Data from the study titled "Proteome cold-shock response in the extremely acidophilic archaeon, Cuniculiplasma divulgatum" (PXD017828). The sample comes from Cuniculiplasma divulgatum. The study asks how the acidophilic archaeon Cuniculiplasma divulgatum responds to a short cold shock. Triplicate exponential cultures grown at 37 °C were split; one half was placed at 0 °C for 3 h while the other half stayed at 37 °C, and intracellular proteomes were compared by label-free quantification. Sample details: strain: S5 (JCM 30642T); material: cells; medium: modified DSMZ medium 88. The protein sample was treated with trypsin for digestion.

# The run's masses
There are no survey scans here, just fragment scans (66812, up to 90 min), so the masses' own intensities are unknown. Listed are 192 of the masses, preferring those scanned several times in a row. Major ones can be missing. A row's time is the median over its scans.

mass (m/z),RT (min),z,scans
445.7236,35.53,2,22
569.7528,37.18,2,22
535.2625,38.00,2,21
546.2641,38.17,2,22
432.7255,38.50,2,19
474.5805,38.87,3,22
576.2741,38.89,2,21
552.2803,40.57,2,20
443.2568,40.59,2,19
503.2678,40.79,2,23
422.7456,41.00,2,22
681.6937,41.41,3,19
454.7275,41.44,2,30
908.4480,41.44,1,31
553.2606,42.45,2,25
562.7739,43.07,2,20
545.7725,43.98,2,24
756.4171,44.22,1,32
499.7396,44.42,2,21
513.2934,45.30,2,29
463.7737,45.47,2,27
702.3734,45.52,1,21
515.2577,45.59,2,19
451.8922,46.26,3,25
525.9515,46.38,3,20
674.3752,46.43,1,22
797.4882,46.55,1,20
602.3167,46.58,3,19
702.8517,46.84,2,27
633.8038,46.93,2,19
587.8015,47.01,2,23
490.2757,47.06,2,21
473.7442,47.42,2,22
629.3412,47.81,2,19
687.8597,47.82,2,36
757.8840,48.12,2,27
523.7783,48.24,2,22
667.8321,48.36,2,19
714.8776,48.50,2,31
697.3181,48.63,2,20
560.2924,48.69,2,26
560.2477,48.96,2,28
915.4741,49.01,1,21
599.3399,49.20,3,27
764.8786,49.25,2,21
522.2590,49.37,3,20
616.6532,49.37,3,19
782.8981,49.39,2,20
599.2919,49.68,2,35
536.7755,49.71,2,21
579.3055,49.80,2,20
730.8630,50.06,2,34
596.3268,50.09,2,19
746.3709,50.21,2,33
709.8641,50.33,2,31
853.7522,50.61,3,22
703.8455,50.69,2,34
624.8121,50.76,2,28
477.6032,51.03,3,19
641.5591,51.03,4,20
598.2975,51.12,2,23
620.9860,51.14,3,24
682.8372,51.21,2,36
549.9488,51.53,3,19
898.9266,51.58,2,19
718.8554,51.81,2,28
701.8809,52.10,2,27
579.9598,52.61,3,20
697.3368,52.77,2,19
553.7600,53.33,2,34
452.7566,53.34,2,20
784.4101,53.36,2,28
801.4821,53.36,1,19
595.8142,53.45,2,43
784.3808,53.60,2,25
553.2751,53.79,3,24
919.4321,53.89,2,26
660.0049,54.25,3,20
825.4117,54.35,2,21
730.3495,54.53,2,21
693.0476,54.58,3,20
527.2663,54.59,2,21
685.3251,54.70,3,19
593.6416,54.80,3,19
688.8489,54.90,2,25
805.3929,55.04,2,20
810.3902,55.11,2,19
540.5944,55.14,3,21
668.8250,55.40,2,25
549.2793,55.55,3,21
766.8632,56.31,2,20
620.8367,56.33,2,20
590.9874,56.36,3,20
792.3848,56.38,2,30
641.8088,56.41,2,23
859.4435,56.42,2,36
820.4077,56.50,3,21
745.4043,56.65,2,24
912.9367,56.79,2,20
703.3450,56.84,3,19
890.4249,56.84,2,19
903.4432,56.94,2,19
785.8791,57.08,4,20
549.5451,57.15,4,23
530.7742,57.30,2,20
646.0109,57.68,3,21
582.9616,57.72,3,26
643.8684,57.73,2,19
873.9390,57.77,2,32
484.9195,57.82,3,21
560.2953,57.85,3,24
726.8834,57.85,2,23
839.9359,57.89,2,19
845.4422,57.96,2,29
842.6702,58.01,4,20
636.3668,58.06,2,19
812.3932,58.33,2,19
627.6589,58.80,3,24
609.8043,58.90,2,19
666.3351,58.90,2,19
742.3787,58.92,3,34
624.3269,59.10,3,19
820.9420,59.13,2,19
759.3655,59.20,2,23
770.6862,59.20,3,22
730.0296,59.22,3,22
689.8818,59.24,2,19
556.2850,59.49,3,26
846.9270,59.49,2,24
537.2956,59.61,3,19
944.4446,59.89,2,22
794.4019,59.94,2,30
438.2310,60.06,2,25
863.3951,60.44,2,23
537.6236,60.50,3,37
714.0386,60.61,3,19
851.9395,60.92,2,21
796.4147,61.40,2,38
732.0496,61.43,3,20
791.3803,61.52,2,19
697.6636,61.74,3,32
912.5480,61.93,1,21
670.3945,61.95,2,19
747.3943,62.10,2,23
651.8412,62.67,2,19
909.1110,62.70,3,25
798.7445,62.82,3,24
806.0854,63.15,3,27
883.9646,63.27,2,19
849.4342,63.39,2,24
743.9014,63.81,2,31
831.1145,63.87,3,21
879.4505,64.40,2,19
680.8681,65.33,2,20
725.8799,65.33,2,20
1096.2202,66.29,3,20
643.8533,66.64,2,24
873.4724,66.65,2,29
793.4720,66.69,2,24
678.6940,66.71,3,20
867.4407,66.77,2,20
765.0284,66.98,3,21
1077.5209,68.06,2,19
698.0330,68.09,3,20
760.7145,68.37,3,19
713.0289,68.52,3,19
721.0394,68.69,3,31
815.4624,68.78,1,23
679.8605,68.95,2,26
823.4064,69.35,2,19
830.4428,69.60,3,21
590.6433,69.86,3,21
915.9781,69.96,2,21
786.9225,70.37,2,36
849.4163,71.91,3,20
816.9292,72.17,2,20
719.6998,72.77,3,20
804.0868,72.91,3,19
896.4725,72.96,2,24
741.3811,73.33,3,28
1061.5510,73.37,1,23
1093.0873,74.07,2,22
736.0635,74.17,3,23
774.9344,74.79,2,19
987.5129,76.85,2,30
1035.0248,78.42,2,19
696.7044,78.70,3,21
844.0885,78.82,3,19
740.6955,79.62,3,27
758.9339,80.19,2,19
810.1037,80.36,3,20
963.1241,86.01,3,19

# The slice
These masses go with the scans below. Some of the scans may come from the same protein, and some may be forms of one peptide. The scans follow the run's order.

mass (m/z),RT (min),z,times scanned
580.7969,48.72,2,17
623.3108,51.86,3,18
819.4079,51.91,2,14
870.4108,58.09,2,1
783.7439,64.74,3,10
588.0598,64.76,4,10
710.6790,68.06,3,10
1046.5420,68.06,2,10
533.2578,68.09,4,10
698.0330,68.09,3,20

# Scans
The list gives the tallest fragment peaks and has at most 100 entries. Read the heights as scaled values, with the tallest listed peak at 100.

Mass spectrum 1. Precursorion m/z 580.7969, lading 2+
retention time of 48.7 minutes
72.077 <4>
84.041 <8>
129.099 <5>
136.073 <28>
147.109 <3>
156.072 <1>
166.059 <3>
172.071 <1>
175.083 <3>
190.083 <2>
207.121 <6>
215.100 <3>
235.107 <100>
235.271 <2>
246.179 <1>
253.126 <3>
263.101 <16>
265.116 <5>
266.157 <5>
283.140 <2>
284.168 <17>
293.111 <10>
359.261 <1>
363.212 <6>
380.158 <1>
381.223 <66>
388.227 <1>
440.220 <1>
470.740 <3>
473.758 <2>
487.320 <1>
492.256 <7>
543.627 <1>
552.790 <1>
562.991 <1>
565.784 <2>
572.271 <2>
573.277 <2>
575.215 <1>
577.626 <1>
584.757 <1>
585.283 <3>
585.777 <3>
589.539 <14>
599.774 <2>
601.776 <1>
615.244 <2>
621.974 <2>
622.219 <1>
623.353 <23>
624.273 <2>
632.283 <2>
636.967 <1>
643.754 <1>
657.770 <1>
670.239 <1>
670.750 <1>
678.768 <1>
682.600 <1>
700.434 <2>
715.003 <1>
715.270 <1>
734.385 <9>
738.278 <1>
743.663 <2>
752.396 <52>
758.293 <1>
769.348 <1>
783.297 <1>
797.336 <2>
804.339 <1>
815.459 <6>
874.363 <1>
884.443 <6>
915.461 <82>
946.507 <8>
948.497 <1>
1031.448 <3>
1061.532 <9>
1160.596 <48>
Peak labels: 215.100 b2 | 246.179 y2 | 359.261 y3 | 473.758 y8²⁺ | 487.320 y4 | 575.215 b5 | 700.434 y6 | 815.459 y7 | 946.507 y8 | 1061.532 y9 | 1160.596 precursor
First choice: VDMDNVQIVK, 0.90

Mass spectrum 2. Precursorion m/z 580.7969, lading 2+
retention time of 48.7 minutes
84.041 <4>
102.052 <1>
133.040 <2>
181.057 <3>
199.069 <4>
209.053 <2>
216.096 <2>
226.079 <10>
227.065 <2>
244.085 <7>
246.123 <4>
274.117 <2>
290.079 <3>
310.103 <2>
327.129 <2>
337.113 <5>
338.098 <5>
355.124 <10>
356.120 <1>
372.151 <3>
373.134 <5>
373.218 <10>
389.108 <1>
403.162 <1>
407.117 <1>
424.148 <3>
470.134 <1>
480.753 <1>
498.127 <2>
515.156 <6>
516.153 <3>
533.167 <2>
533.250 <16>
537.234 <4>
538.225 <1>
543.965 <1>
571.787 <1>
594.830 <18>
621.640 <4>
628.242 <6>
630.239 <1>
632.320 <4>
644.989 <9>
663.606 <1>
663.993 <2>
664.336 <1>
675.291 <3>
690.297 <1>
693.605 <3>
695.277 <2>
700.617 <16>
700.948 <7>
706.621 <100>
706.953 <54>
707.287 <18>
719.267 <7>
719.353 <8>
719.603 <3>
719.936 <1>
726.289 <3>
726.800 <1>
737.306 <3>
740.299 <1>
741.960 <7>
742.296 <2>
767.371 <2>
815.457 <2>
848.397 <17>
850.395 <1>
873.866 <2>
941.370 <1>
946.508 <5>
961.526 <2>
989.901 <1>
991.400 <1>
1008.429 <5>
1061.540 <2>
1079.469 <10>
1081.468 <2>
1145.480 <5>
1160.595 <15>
Same precursor as scan 1 and at about the same time. Shared peaks include that scan's y7, y8 and y9.
Peak labels: 571.787 precursor-H2O²⁺ | 815.457 y7 | 946.508 y8 | 1061.540 y9 | 1160.595 precursor
First choice: VDMDNVQIVK, 0.90

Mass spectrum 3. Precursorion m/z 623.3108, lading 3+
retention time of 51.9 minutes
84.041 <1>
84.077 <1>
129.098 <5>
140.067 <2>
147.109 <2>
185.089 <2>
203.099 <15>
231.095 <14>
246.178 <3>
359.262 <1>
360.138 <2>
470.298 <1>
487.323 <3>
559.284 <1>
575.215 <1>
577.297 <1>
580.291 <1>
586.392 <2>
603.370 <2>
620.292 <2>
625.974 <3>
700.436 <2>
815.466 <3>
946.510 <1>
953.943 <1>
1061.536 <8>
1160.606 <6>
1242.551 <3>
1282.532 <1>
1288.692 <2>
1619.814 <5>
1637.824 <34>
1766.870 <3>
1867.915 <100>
Relative to scan 1, this peptide measures about 707.33 Da heavier. The peaks in common include scan 1's y2, y3, y4, y6, y7, y8 and y9. Moved by the same mass: that scan's b5 to 1282.532 (b11 here).
Peak labels: 203.099 a2 | 231.095 b2 | 246.178 y2 | 359.262 y3 | 360.138 b3 | 470.298 y4-NH3 | 487.323 y4 | 586.392 y5 | 700.436 y6 | 815.466 y7 | 946.510 y8 | 1061.536 y9 | 1160.606 y10 | 1282.532 b11 | 1288.692 y11 | 1619.814 y14-H2O | 1637.824 y14 | 1766.870 y15 | 1867.915 precursor
First choice: TEEGYKVDMDNVQIVK, 0.99

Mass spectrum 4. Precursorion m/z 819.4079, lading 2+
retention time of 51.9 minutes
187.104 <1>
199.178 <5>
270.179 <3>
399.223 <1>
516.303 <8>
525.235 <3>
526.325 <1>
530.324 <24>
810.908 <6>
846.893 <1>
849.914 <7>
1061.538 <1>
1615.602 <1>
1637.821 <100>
Peak labels: 399.223 y7-H2O²⁺ | 810.908 precursor-NH3²⁺ | 1061.538 y9 | 1637.821 precursor
First choice: EGYKVDMDNVQIVK, 0.60

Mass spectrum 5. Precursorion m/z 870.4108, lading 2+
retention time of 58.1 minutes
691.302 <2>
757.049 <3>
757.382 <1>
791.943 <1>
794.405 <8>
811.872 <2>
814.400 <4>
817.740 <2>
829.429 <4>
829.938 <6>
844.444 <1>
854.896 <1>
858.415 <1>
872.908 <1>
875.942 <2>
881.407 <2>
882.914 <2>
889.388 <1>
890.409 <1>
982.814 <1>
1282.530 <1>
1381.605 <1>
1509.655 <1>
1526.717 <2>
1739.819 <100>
Peak labels: 691.302 b12²⁺ | 811.872 b14²⁺ | 1282.530 b11 | 1381.605 b12 | 1509.655 b13 | 1739.819 precursor
First choice: TEEGYKVDMDNVQIV, 0.80

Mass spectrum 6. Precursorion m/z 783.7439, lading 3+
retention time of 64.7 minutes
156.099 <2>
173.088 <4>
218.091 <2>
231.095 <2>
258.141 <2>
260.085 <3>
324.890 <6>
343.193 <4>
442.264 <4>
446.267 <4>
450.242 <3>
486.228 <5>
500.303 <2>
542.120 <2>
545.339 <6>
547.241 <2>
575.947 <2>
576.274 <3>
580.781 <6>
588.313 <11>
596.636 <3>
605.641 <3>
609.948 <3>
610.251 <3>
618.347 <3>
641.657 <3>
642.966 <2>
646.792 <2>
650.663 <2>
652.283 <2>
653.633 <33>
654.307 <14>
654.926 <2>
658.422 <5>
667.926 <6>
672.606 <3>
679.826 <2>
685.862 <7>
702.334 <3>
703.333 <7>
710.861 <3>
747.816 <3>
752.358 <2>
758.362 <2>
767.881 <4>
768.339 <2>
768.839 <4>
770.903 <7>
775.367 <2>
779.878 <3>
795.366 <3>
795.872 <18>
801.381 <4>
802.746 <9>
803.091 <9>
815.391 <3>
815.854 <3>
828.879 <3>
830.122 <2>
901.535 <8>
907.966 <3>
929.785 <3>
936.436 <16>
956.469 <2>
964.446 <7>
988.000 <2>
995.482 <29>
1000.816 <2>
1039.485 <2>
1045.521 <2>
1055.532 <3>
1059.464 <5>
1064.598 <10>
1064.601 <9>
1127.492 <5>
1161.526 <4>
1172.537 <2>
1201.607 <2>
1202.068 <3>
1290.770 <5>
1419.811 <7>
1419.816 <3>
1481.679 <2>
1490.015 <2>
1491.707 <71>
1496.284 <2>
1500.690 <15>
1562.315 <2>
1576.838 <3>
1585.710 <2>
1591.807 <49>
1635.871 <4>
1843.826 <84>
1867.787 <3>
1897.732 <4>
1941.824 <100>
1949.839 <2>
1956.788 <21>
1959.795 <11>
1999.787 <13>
Peak labels: 258.141 y2-H2O | 442.264 y8-H2O²⁺ | 486.228 b5 | 618.347 y5 | 801.381 b15-NH3²⁺ | 901.535 y8 | 1059.464 b10 | 1064.598 y9 | 1172.537 b11 | 1290.770 y11 | 1419.811 y12 | 1635.871 y14
First choice: KQGGDIDDTELIYGIIVDKEK, 0.90

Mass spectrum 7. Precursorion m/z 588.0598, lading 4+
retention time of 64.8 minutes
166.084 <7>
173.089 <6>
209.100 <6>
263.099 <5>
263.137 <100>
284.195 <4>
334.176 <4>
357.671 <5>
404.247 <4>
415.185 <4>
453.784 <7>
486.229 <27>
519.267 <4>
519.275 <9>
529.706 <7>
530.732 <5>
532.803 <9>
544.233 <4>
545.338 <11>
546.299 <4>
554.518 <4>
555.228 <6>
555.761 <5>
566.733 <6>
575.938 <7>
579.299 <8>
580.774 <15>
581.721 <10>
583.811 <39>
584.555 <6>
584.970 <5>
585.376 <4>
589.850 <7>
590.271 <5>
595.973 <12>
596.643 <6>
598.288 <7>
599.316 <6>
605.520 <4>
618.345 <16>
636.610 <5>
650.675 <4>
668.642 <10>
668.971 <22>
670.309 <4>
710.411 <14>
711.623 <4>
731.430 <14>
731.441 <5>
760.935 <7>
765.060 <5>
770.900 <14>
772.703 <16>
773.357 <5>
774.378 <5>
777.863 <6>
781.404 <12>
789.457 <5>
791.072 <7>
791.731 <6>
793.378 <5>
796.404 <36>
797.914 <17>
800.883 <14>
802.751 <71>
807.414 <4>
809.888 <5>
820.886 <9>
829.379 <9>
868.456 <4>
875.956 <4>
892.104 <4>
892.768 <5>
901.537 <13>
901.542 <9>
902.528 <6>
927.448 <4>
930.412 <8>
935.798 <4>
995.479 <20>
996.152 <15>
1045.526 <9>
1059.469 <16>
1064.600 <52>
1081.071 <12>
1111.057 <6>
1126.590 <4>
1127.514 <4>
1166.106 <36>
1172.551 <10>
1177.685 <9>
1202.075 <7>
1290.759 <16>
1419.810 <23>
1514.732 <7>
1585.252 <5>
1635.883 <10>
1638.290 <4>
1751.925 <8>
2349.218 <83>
Same neutral mass as scan 6, in a different charge state and at about the same time. Recurring here: that scan's b10, b11, y5, y8, y9, y11, y12 and y14.
Peak labels: 284.195 int(GII) | 334.176 int(IYG) | 357.671 b7²⁺ | 404.247 y3 | 415.185 b8²⁺ | 486.229 b5 | 519.275 y4 | 532.803 y9²⁺ | 583.811 precursor-NH3⁴⁺ | 599.316 b6 | 618.345 y5 | 710.411 y12²⁺ | 731.430 y6 | 760.935 y13²⁺ | 800.883 b15-H2O²⁺ | 809.888 b15²⁺ | 829.379 b8 | 875.956 y15²⁺ | 901.537 y8 | 930.412 b9 | 1059.469 b10 | 1064.600 y9 | 1111.057 y20²⁺ | 1172.551 b11 | 1177.685 y10 | 1290.759 y11 | 1419.810 y12 | 1635.883 y14 | 2349.218 precursor
First choice: KQGGDIDDTELIYGIIVDKEK, 0.99

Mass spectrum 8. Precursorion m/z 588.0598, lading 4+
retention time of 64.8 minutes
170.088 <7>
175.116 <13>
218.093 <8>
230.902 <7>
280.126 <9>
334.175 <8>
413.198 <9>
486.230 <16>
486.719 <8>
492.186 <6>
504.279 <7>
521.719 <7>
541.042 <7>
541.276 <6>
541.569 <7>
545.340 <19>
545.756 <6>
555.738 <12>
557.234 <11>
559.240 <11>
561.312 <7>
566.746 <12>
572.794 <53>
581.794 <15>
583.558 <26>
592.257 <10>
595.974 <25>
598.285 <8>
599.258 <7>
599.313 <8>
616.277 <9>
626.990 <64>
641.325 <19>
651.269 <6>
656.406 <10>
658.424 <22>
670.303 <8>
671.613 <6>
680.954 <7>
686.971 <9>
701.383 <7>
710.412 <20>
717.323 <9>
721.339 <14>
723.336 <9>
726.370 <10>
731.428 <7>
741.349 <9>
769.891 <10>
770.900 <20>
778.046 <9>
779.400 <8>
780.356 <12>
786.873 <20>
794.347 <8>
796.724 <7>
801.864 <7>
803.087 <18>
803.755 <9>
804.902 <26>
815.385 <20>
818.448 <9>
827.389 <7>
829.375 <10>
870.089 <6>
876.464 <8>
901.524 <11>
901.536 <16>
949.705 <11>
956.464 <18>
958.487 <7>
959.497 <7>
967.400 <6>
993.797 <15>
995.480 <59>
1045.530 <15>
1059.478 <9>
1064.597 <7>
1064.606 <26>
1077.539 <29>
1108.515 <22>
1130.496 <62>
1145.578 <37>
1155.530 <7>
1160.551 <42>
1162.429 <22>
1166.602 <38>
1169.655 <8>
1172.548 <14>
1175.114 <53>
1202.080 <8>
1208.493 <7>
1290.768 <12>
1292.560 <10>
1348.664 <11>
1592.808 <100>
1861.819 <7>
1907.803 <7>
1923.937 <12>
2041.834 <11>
The same precursor as scan 7 and at about the same time. The peaks in common include that scan's b8, b10, b11, y6, y8, y9, y11 and y12²⁺.
Peak labels: 486.230 b5 | 521.719 b10-NH3²⁺ | 583.558 precursor-H2O⁴⁺ | 599.313 b6 | 710.412 y12²⁺ | 731.428 y6 | 818.448 y14²⁺ | 829.375 b8 | 901.536 y8 | 1059.478 b10 | 1064.597 y9 | 1155.530 b11-NH3 | 1172.548 b11 | 1175.114 precursor²⁺ | 1290.768 y11
First choice: KQGGDIDDTELIYGIIVDKEK, 0.90

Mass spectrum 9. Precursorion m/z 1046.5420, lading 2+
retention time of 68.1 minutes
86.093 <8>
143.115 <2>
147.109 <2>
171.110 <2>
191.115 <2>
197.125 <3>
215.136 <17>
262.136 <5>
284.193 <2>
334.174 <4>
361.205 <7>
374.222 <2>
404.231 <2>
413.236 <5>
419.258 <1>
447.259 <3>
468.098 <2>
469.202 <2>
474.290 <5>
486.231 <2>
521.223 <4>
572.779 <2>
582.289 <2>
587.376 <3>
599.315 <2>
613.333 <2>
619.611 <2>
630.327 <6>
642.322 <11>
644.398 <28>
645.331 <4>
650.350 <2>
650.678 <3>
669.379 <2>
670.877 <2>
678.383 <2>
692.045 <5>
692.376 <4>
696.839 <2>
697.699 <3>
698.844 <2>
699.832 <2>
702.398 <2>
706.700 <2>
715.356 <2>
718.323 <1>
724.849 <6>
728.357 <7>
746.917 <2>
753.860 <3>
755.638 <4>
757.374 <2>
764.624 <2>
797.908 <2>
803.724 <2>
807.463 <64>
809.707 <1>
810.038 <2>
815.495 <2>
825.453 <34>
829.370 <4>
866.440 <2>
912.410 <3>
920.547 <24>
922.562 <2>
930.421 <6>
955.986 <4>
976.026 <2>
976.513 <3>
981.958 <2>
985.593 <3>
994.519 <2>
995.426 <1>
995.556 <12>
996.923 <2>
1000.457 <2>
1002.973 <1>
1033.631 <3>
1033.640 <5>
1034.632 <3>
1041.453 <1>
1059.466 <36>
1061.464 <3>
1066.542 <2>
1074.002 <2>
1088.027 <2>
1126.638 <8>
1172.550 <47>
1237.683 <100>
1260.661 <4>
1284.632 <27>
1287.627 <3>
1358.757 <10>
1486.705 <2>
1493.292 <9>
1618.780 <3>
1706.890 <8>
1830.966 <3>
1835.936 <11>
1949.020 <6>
Relative to scan 6, this peptide measures about 257.14 Da lighter. The peaks in common include scan 6's b5, b10 and b11. Moved by the same mass: that scan's y5 to 361.205 (y3 here), y8 to 644.398 (y6 here), y9 to 807.463 (y7 here), y11 to 1033.631 (y9 here).
Peak labels: 262.136 y2 | 334.174 int(IYG) | 361.205 y3 | 447.259 int(LIYG) | 469.202 b5-NH3 | 474.290 y4 | 486.231 b5 | 521.223 b10-H2O²⁺ | 582.289 b6-NH3 | 587.376 y5 | 599.315 b6 | 644.398 y6 | 724.849 b13²⁺ | 807.463 y7 | 829.370 b8 | 866.440 b16²⁺ | 912.410 b9-H2O | 920.547 y8 | 930.421 b9 | 1033.631 y9 | 1034.632 y9 13C | 1041.453 b10-H2O | 1059.466 b10 | 1172.550 b11 | 1618.780 b15 | 1830.966 b17 | 1835.936 y17
First choice: KQGGDIDDTELIYGIIVDK, 0.99

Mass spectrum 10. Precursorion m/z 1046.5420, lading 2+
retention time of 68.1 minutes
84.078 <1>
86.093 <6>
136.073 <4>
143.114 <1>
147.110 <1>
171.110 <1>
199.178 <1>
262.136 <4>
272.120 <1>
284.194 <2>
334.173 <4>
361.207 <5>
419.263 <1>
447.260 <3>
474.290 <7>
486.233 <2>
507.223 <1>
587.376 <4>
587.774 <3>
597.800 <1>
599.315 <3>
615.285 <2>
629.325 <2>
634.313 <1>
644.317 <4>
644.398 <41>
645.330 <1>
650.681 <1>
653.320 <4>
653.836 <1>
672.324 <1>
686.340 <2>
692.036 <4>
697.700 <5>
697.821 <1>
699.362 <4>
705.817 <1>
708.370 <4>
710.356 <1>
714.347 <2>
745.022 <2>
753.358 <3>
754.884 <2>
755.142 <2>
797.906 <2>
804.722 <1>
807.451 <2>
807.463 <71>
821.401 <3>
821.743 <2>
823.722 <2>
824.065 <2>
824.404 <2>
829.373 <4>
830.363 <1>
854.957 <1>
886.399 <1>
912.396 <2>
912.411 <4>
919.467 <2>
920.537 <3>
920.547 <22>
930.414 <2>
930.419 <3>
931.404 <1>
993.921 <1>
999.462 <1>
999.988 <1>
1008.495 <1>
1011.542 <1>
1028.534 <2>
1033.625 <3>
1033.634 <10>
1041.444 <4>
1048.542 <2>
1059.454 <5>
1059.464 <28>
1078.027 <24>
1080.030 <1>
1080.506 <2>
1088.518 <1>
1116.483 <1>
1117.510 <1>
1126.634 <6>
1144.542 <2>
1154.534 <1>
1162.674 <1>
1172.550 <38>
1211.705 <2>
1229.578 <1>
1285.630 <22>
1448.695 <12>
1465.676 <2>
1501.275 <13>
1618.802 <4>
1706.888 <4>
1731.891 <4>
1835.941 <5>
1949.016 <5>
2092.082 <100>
The same precursor as scan 9 and at about the same time. Recurring here: scan 9's y3, y4, y5, y6, y7, y8, y9 and y17.
Peak labels: 136.073 imm. Y | 262.136 y2 | 361.207 y3 | 447.260 int(LIYG) | 474.290 y4 | 486.233 b5 | 587.376 y5 | 599.315 b6 | 634.313 b12-H2O²⁺ | 644.398 y6 | 714.347 b7 | 753.358 b14²⁺ | 807.463 y7 | 829.373 b8 | 912.411 b9-H2O | 920.547 y8 | 930.414 b9 | 1033.625 y9 | 1041.444 b10-H2O | 1059.454 b10 | 1144.542 a11 | 1154.534 b11-H2O | 1162.674 y10 | 1172.550 b11 | 1285.630 b12 | 1448.695 b13 | 1618.802 b15 | 1731.891 b16 | 1835.941 y17 | 2092.082 precursor
First choice: KQGGDIDDTELIYGIIVDK, 0.99

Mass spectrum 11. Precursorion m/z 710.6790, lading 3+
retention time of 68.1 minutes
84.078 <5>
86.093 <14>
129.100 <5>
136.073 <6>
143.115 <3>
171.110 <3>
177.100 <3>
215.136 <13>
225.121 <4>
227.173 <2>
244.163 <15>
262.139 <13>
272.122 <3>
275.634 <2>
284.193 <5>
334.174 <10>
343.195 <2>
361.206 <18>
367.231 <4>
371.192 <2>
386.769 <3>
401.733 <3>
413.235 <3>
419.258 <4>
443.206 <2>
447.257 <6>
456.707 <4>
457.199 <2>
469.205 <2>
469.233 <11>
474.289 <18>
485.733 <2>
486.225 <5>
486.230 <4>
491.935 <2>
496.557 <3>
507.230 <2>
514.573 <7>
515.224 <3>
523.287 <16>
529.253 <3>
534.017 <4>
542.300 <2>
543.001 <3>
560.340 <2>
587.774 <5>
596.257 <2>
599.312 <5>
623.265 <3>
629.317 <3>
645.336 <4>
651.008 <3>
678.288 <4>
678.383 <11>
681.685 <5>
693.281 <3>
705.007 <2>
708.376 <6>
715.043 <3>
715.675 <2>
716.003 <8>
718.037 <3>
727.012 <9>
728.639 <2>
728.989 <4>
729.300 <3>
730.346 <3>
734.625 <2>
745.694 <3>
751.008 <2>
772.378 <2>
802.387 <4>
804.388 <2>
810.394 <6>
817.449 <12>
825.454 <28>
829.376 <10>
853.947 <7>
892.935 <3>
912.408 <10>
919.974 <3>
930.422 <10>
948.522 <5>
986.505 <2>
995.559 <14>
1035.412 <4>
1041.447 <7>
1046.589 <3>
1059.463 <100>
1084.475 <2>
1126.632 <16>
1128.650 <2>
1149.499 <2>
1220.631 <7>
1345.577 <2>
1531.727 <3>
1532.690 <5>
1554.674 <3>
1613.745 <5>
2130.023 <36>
Peak labels: 136.073 imm. Y | 177.100 b4-H2O²⁺ | 262.139 y2 | 343.195 y3-H2O | 361.206 y3 | 456.707 b9-H2O²⁺ | 457.199 b9-NH3²⁺ | 469.205 b5-NH3 | 474.289 y4 | 486.230 b5 | 599.312 b6 | 705.007 precursor-NH3³⁺ | 829.376 b8 | 912.408 b9-H2O | 930.422 b9 | 1531.727 y13 | 2130.023 precursor
First choice: KQGGDIDDTELIYGIIVDK, carrying a calcium ion in place of two protons (+37.947 Da) at an undetermined site, 0.40

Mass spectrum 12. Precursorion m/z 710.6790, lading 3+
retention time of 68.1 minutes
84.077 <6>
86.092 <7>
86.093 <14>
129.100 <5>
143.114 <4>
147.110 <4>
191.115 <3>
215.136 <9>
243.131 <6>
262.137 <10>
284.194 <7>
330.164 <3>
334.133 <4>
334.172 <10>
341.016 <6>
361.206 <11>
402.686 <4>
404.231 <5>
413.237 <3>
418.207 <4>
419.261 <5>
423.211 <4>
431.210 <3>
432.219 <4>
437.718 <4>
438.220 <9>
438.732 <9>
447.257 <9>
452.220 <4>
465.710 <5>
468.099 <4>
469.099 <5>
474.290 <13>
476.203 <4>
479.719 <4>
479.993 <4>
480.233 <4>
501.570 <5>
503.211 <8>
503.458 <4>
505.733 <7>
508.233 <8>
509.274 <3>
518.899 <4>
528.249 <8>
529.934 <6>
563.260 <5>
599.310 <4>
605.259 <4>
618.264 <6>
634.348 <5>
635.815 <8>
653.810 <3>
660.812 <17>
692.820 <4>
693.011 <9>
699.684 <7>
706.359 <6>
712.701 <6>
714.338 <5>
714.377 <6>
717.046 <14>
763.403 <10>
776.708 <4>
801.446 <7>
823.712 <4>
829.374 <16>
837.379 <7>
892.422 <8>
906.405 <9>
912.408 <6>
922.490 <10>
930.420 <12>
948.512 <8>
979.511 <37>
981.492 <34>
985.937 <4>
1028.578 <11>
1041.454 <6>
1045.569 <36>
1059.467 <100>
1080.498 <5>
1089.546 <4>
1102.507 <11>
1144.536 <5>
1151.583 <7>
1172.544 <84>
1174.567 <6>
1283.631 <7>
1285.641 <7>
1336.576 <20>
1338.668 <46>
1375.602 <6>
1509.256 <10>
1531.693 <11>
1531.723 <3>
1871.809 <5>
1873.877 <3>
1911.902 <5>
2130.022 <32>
Peak labels: no assignments
First choice: unknown

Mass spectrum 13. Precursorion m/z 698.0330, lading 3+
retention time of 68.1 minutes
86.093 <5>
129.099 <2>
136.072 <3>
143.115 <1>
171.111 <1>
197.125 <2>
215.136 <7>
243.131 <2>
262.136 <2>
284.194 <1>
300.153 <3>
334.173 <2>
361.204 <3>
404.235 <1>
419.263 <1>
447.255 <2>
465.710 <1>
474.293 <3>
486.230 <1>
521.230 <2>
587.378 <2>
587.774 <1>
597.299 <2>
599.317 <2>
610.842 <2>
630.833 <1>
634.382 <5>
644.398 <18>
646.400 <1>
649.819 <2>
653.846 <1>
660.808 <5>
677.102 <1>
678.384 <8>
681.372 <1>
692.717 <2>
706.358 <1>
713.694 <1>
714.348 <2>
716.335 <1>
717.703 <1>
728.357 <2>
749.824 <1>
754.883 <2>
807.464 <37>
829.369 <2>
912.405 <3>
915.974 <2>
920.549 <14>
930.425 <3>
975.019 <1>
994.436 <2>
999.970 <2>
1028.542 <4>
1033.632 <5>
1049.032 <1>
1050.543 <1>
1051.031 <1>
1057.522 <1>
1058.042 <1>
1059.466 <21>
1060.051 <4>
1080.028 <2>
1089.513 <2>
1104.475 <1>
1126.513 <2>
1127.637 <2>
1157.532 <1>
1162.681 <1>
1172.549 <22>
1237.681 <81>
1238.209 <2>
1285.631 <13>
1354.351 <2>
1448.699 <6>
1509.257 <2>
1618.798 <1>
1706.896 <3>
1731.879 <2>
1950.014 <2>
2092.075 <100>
The same neutral mass as scan 9, at another charge and at about the same time. Recurring here: that scan's y2, y3, y4, y5, y6, y7, y8 and y9.
Peak labels: 262.136 y2 | 361.204 y3 | 404.235 y7²⁺ | 465.710 b9²⁺ | 474.293 y4 | 486.230 b5 | 521.230 b10-H2O²⁺ | 587.378 y5 | 599.317 b6 | 644.398 y6 | 681.372 y12-NH3²⁺ | 714.348 b7 | 716.335 b13-NH3²⁺ | 807.464 y7 | 829.369 b8 | 912.405 b9-H2O | 915.974 b17²⁺ | 920.549 y8 | 930.425 b9 | 1033.632 y9 | 1059.466 b10 | 1162.681 y10 | 1172.549 b11 | 1285.631 b12 | 1448.699 b13 | 1618.798 b15 | 1731.879 b16 | 2092.075 precursor
First choice: KQGGDIDDTELIYGIIVDK, 0.99

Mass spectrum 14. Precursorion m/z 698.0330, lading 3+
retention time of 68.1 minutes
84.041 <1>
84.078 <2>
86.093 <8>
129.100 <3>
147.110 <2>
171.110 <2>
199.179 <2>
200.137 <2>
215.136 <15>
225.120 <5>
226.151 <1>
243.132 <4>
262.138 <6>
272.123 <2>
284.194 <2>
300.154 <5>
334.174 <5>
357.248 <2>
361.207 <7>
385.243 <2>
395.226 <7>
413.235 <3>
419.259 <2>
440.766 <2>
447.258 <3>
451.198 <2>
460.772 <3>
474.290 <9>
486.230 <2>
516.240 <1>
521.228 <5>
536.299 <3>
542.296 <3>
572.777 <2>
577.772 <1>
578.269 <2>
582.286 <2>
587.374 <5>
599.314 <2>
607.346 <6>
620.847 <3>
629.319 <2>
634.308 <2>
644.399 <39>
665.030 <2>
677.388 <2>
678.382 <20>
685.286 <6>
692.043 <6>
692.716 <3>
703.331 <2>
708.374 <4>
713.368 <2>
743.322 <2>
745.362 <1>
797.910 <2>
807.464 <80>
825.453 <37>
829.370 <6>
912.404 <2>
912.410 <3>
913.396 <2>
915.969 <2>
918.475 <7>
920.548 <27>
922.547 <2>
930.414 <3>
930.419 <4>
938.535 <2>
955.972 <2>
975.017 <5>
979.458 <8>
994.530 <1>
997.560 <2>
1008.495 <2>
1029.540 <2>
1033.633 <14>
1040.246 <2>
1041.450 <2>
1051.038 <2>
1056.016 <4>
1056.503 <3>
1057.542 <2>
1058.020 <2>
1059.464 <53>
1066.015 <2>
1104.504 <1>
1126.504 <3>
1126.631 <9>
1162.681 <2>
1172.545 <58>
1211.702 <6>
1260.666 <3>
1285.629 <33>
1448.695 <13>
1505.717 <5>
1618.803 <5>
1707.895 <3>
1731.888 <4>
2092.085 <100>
The same precursor as scan 13 and at about the same time. Recurring here: that scan's y3, y4, y5, y6, y7, y8, y9 and y10.
Peak labels: 243.132 int(EL) | 262.138 y2 | 361.207 y3 | 395.226 y7-H2O²⁺ | 447.258 int(LIYG) | 460.772 y8²⁺ | 474.290 y4 | 486.230 b5 | 521.228 b10-H2O²⁺ | 577.772 b11-H2O²⁺ | 578.269 b11-NH3²⁺ | 582.286 b6-NH3 | 587.374 y5 | 599.314 b6 | 634.308 b12-H2O²⁺ | 644.399 y6 | 807.464 y7 | 829.370 b8 | 912.404 b9-H2O | 913.396 b9-NH3 | 915.969 b17²⁺ | 918.475 y17²⁺ | 920.548 y8 | 930.419 b9 | 1033.633 y9 | 1041.450 b10-H2O | 1059.464 b10 | 1162.681 y10 | 1172.545 b11 | 1285.629 b12 | 1448.695 b13 | 1505.717 b14 | 1618.803 b15 | 1731.888 b16 | 2092.085 precursor
First choice: KQGGDIDDTELIYGIIVDK, 0.99

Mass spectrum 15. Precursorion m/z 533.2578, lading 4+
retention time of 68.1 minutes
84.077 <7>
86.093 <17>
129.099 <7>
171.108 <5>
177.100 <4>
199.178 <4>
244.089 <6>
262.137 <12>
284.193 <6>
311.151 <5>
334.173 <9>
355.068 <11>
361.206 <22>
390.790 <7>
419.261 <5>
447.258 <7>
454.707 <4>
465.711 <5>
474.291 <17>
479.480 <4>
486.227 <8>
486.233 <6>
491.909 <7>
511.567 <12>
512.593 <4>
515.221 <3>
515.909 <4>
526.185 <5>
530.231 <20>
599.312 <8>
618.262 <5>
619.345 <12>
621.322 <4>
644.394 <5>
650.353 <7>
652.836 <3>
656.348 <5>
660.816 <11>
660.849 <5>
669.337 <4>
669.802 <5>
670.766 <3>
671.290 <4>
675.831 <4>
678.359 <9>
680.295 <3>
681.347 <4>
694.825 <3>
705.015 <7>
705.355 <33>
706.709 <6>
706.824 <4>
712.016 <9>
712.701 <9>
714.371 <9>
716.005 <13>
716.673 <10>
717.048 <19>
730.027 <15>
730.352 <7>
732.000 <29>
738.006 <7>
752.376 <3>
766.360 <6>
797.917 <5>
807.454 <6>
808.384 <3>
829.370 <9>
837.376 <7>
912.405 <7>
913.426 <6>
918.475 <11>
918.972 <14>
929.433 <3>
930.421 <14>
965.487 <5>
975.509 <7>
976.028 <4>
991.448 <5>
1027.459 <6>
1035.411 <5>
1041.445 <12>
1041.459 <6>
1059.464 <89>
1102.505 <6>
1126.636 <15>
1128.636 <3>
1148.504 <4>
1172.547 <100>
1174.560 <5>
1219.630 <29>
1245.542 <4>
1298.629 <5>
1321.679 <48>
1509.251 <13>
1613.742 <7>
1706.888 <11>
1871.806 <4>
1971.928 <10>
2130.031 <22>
Peak labels: no assignments
First choice: no reliable match

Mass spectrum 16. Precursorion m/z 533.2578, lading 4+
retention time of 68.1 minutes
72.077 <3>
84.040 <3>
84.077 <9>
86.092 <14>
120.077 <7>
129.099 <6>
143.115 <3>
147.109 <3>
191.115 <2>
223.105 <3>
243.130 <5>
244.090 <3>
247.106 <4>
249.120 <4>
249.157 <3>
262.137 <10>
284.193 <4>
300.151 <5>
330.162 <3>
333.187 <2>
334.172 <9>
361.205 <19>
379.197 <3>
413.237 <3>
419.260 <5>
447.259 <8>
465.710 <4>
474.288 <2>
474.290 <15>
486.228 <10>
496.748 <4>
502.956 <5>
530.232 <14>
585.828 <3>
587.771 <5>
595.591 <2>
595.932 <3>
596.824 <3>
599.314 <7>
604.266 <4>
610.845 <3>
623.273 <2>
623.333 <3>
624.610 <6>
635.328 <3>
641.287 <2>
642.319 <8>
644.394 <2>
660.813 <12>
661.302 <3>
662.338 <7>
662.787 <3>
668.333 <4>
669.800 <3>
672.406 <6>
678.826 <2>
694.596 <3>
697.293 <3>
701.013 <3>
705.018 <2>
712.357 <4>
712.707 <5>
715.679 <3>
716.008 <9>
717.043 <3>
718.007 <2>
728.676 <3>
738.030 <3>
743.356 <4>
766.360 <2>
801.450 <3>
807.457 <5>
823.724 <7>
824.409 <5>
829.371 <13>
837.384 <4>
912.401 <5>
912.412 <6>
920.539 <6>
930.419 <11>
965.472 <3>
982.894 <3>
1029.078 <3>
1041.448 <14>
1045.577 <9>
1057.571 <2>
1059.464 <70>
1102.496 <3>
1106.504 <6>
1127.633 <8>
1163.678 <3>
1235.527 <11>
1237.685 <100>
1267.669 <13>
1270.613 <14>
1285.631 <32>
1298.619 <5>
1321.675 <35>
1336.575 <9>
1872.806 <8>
Peak labels: no assignments
First choice: no confident match

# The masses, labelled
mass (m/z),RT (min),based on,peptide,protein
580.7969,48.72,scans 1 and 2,VDMDNVQIVK,Thermosome subunit beta (A0A1N5T5J7)
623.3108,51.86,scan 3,TEEGYKVDMDNVQIVK,Thermosome subunit beta (A0A1N5T5J7)
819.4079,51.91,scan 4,EGYKVDMDNVQIVK (uncertain),"Thermosome subunit beta (A0A1N5T5J7), if the peptide is right"
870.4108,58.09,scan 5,TEEGYKVDMDNVQIV (uncertain),"Thermosome subunit beta (A0A1N5T5J7), if the peptide is right"
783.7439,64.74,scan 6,KQGGDIDDTELIYGIIVDKEK,Thermosome subunit beta (A0A1N5T5J7)
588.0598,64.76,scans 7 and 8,KQGGDIDDTELIYGIIVDKEK,Thermosome subunit beta (A0A1N5T5J7)
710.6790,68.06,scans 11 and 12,KQGGDIDDTELIYGIIVDK with a calcium ion in place of two protons (+37.947 Da) (unlocalised) (only a guess),"Thermosome subunit beta (A0A1N5T5J7), if the peptide is right"
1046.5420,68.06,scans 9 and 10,KQGGDIDDTELIYGIIVDK,Thermosome subunit beta (A0A1N5T5J7)
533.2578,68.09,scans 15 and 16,unknown,-
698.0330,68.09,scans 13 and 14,KQGGDIDDTELIYGIIVDK,Thermosome subunit beta (A0A1N5T5J7)

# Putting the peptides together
- Scans 1, 2, 3, 6, 7, 8, 9, 10, 13 and 14: 4 peptides of Thermosome subunit beta (CSP5_0468, A0A1N5T5J7). These scans cover residues 187-223 of its 542 residues. Scans 4, 5 and 11 may belong here too.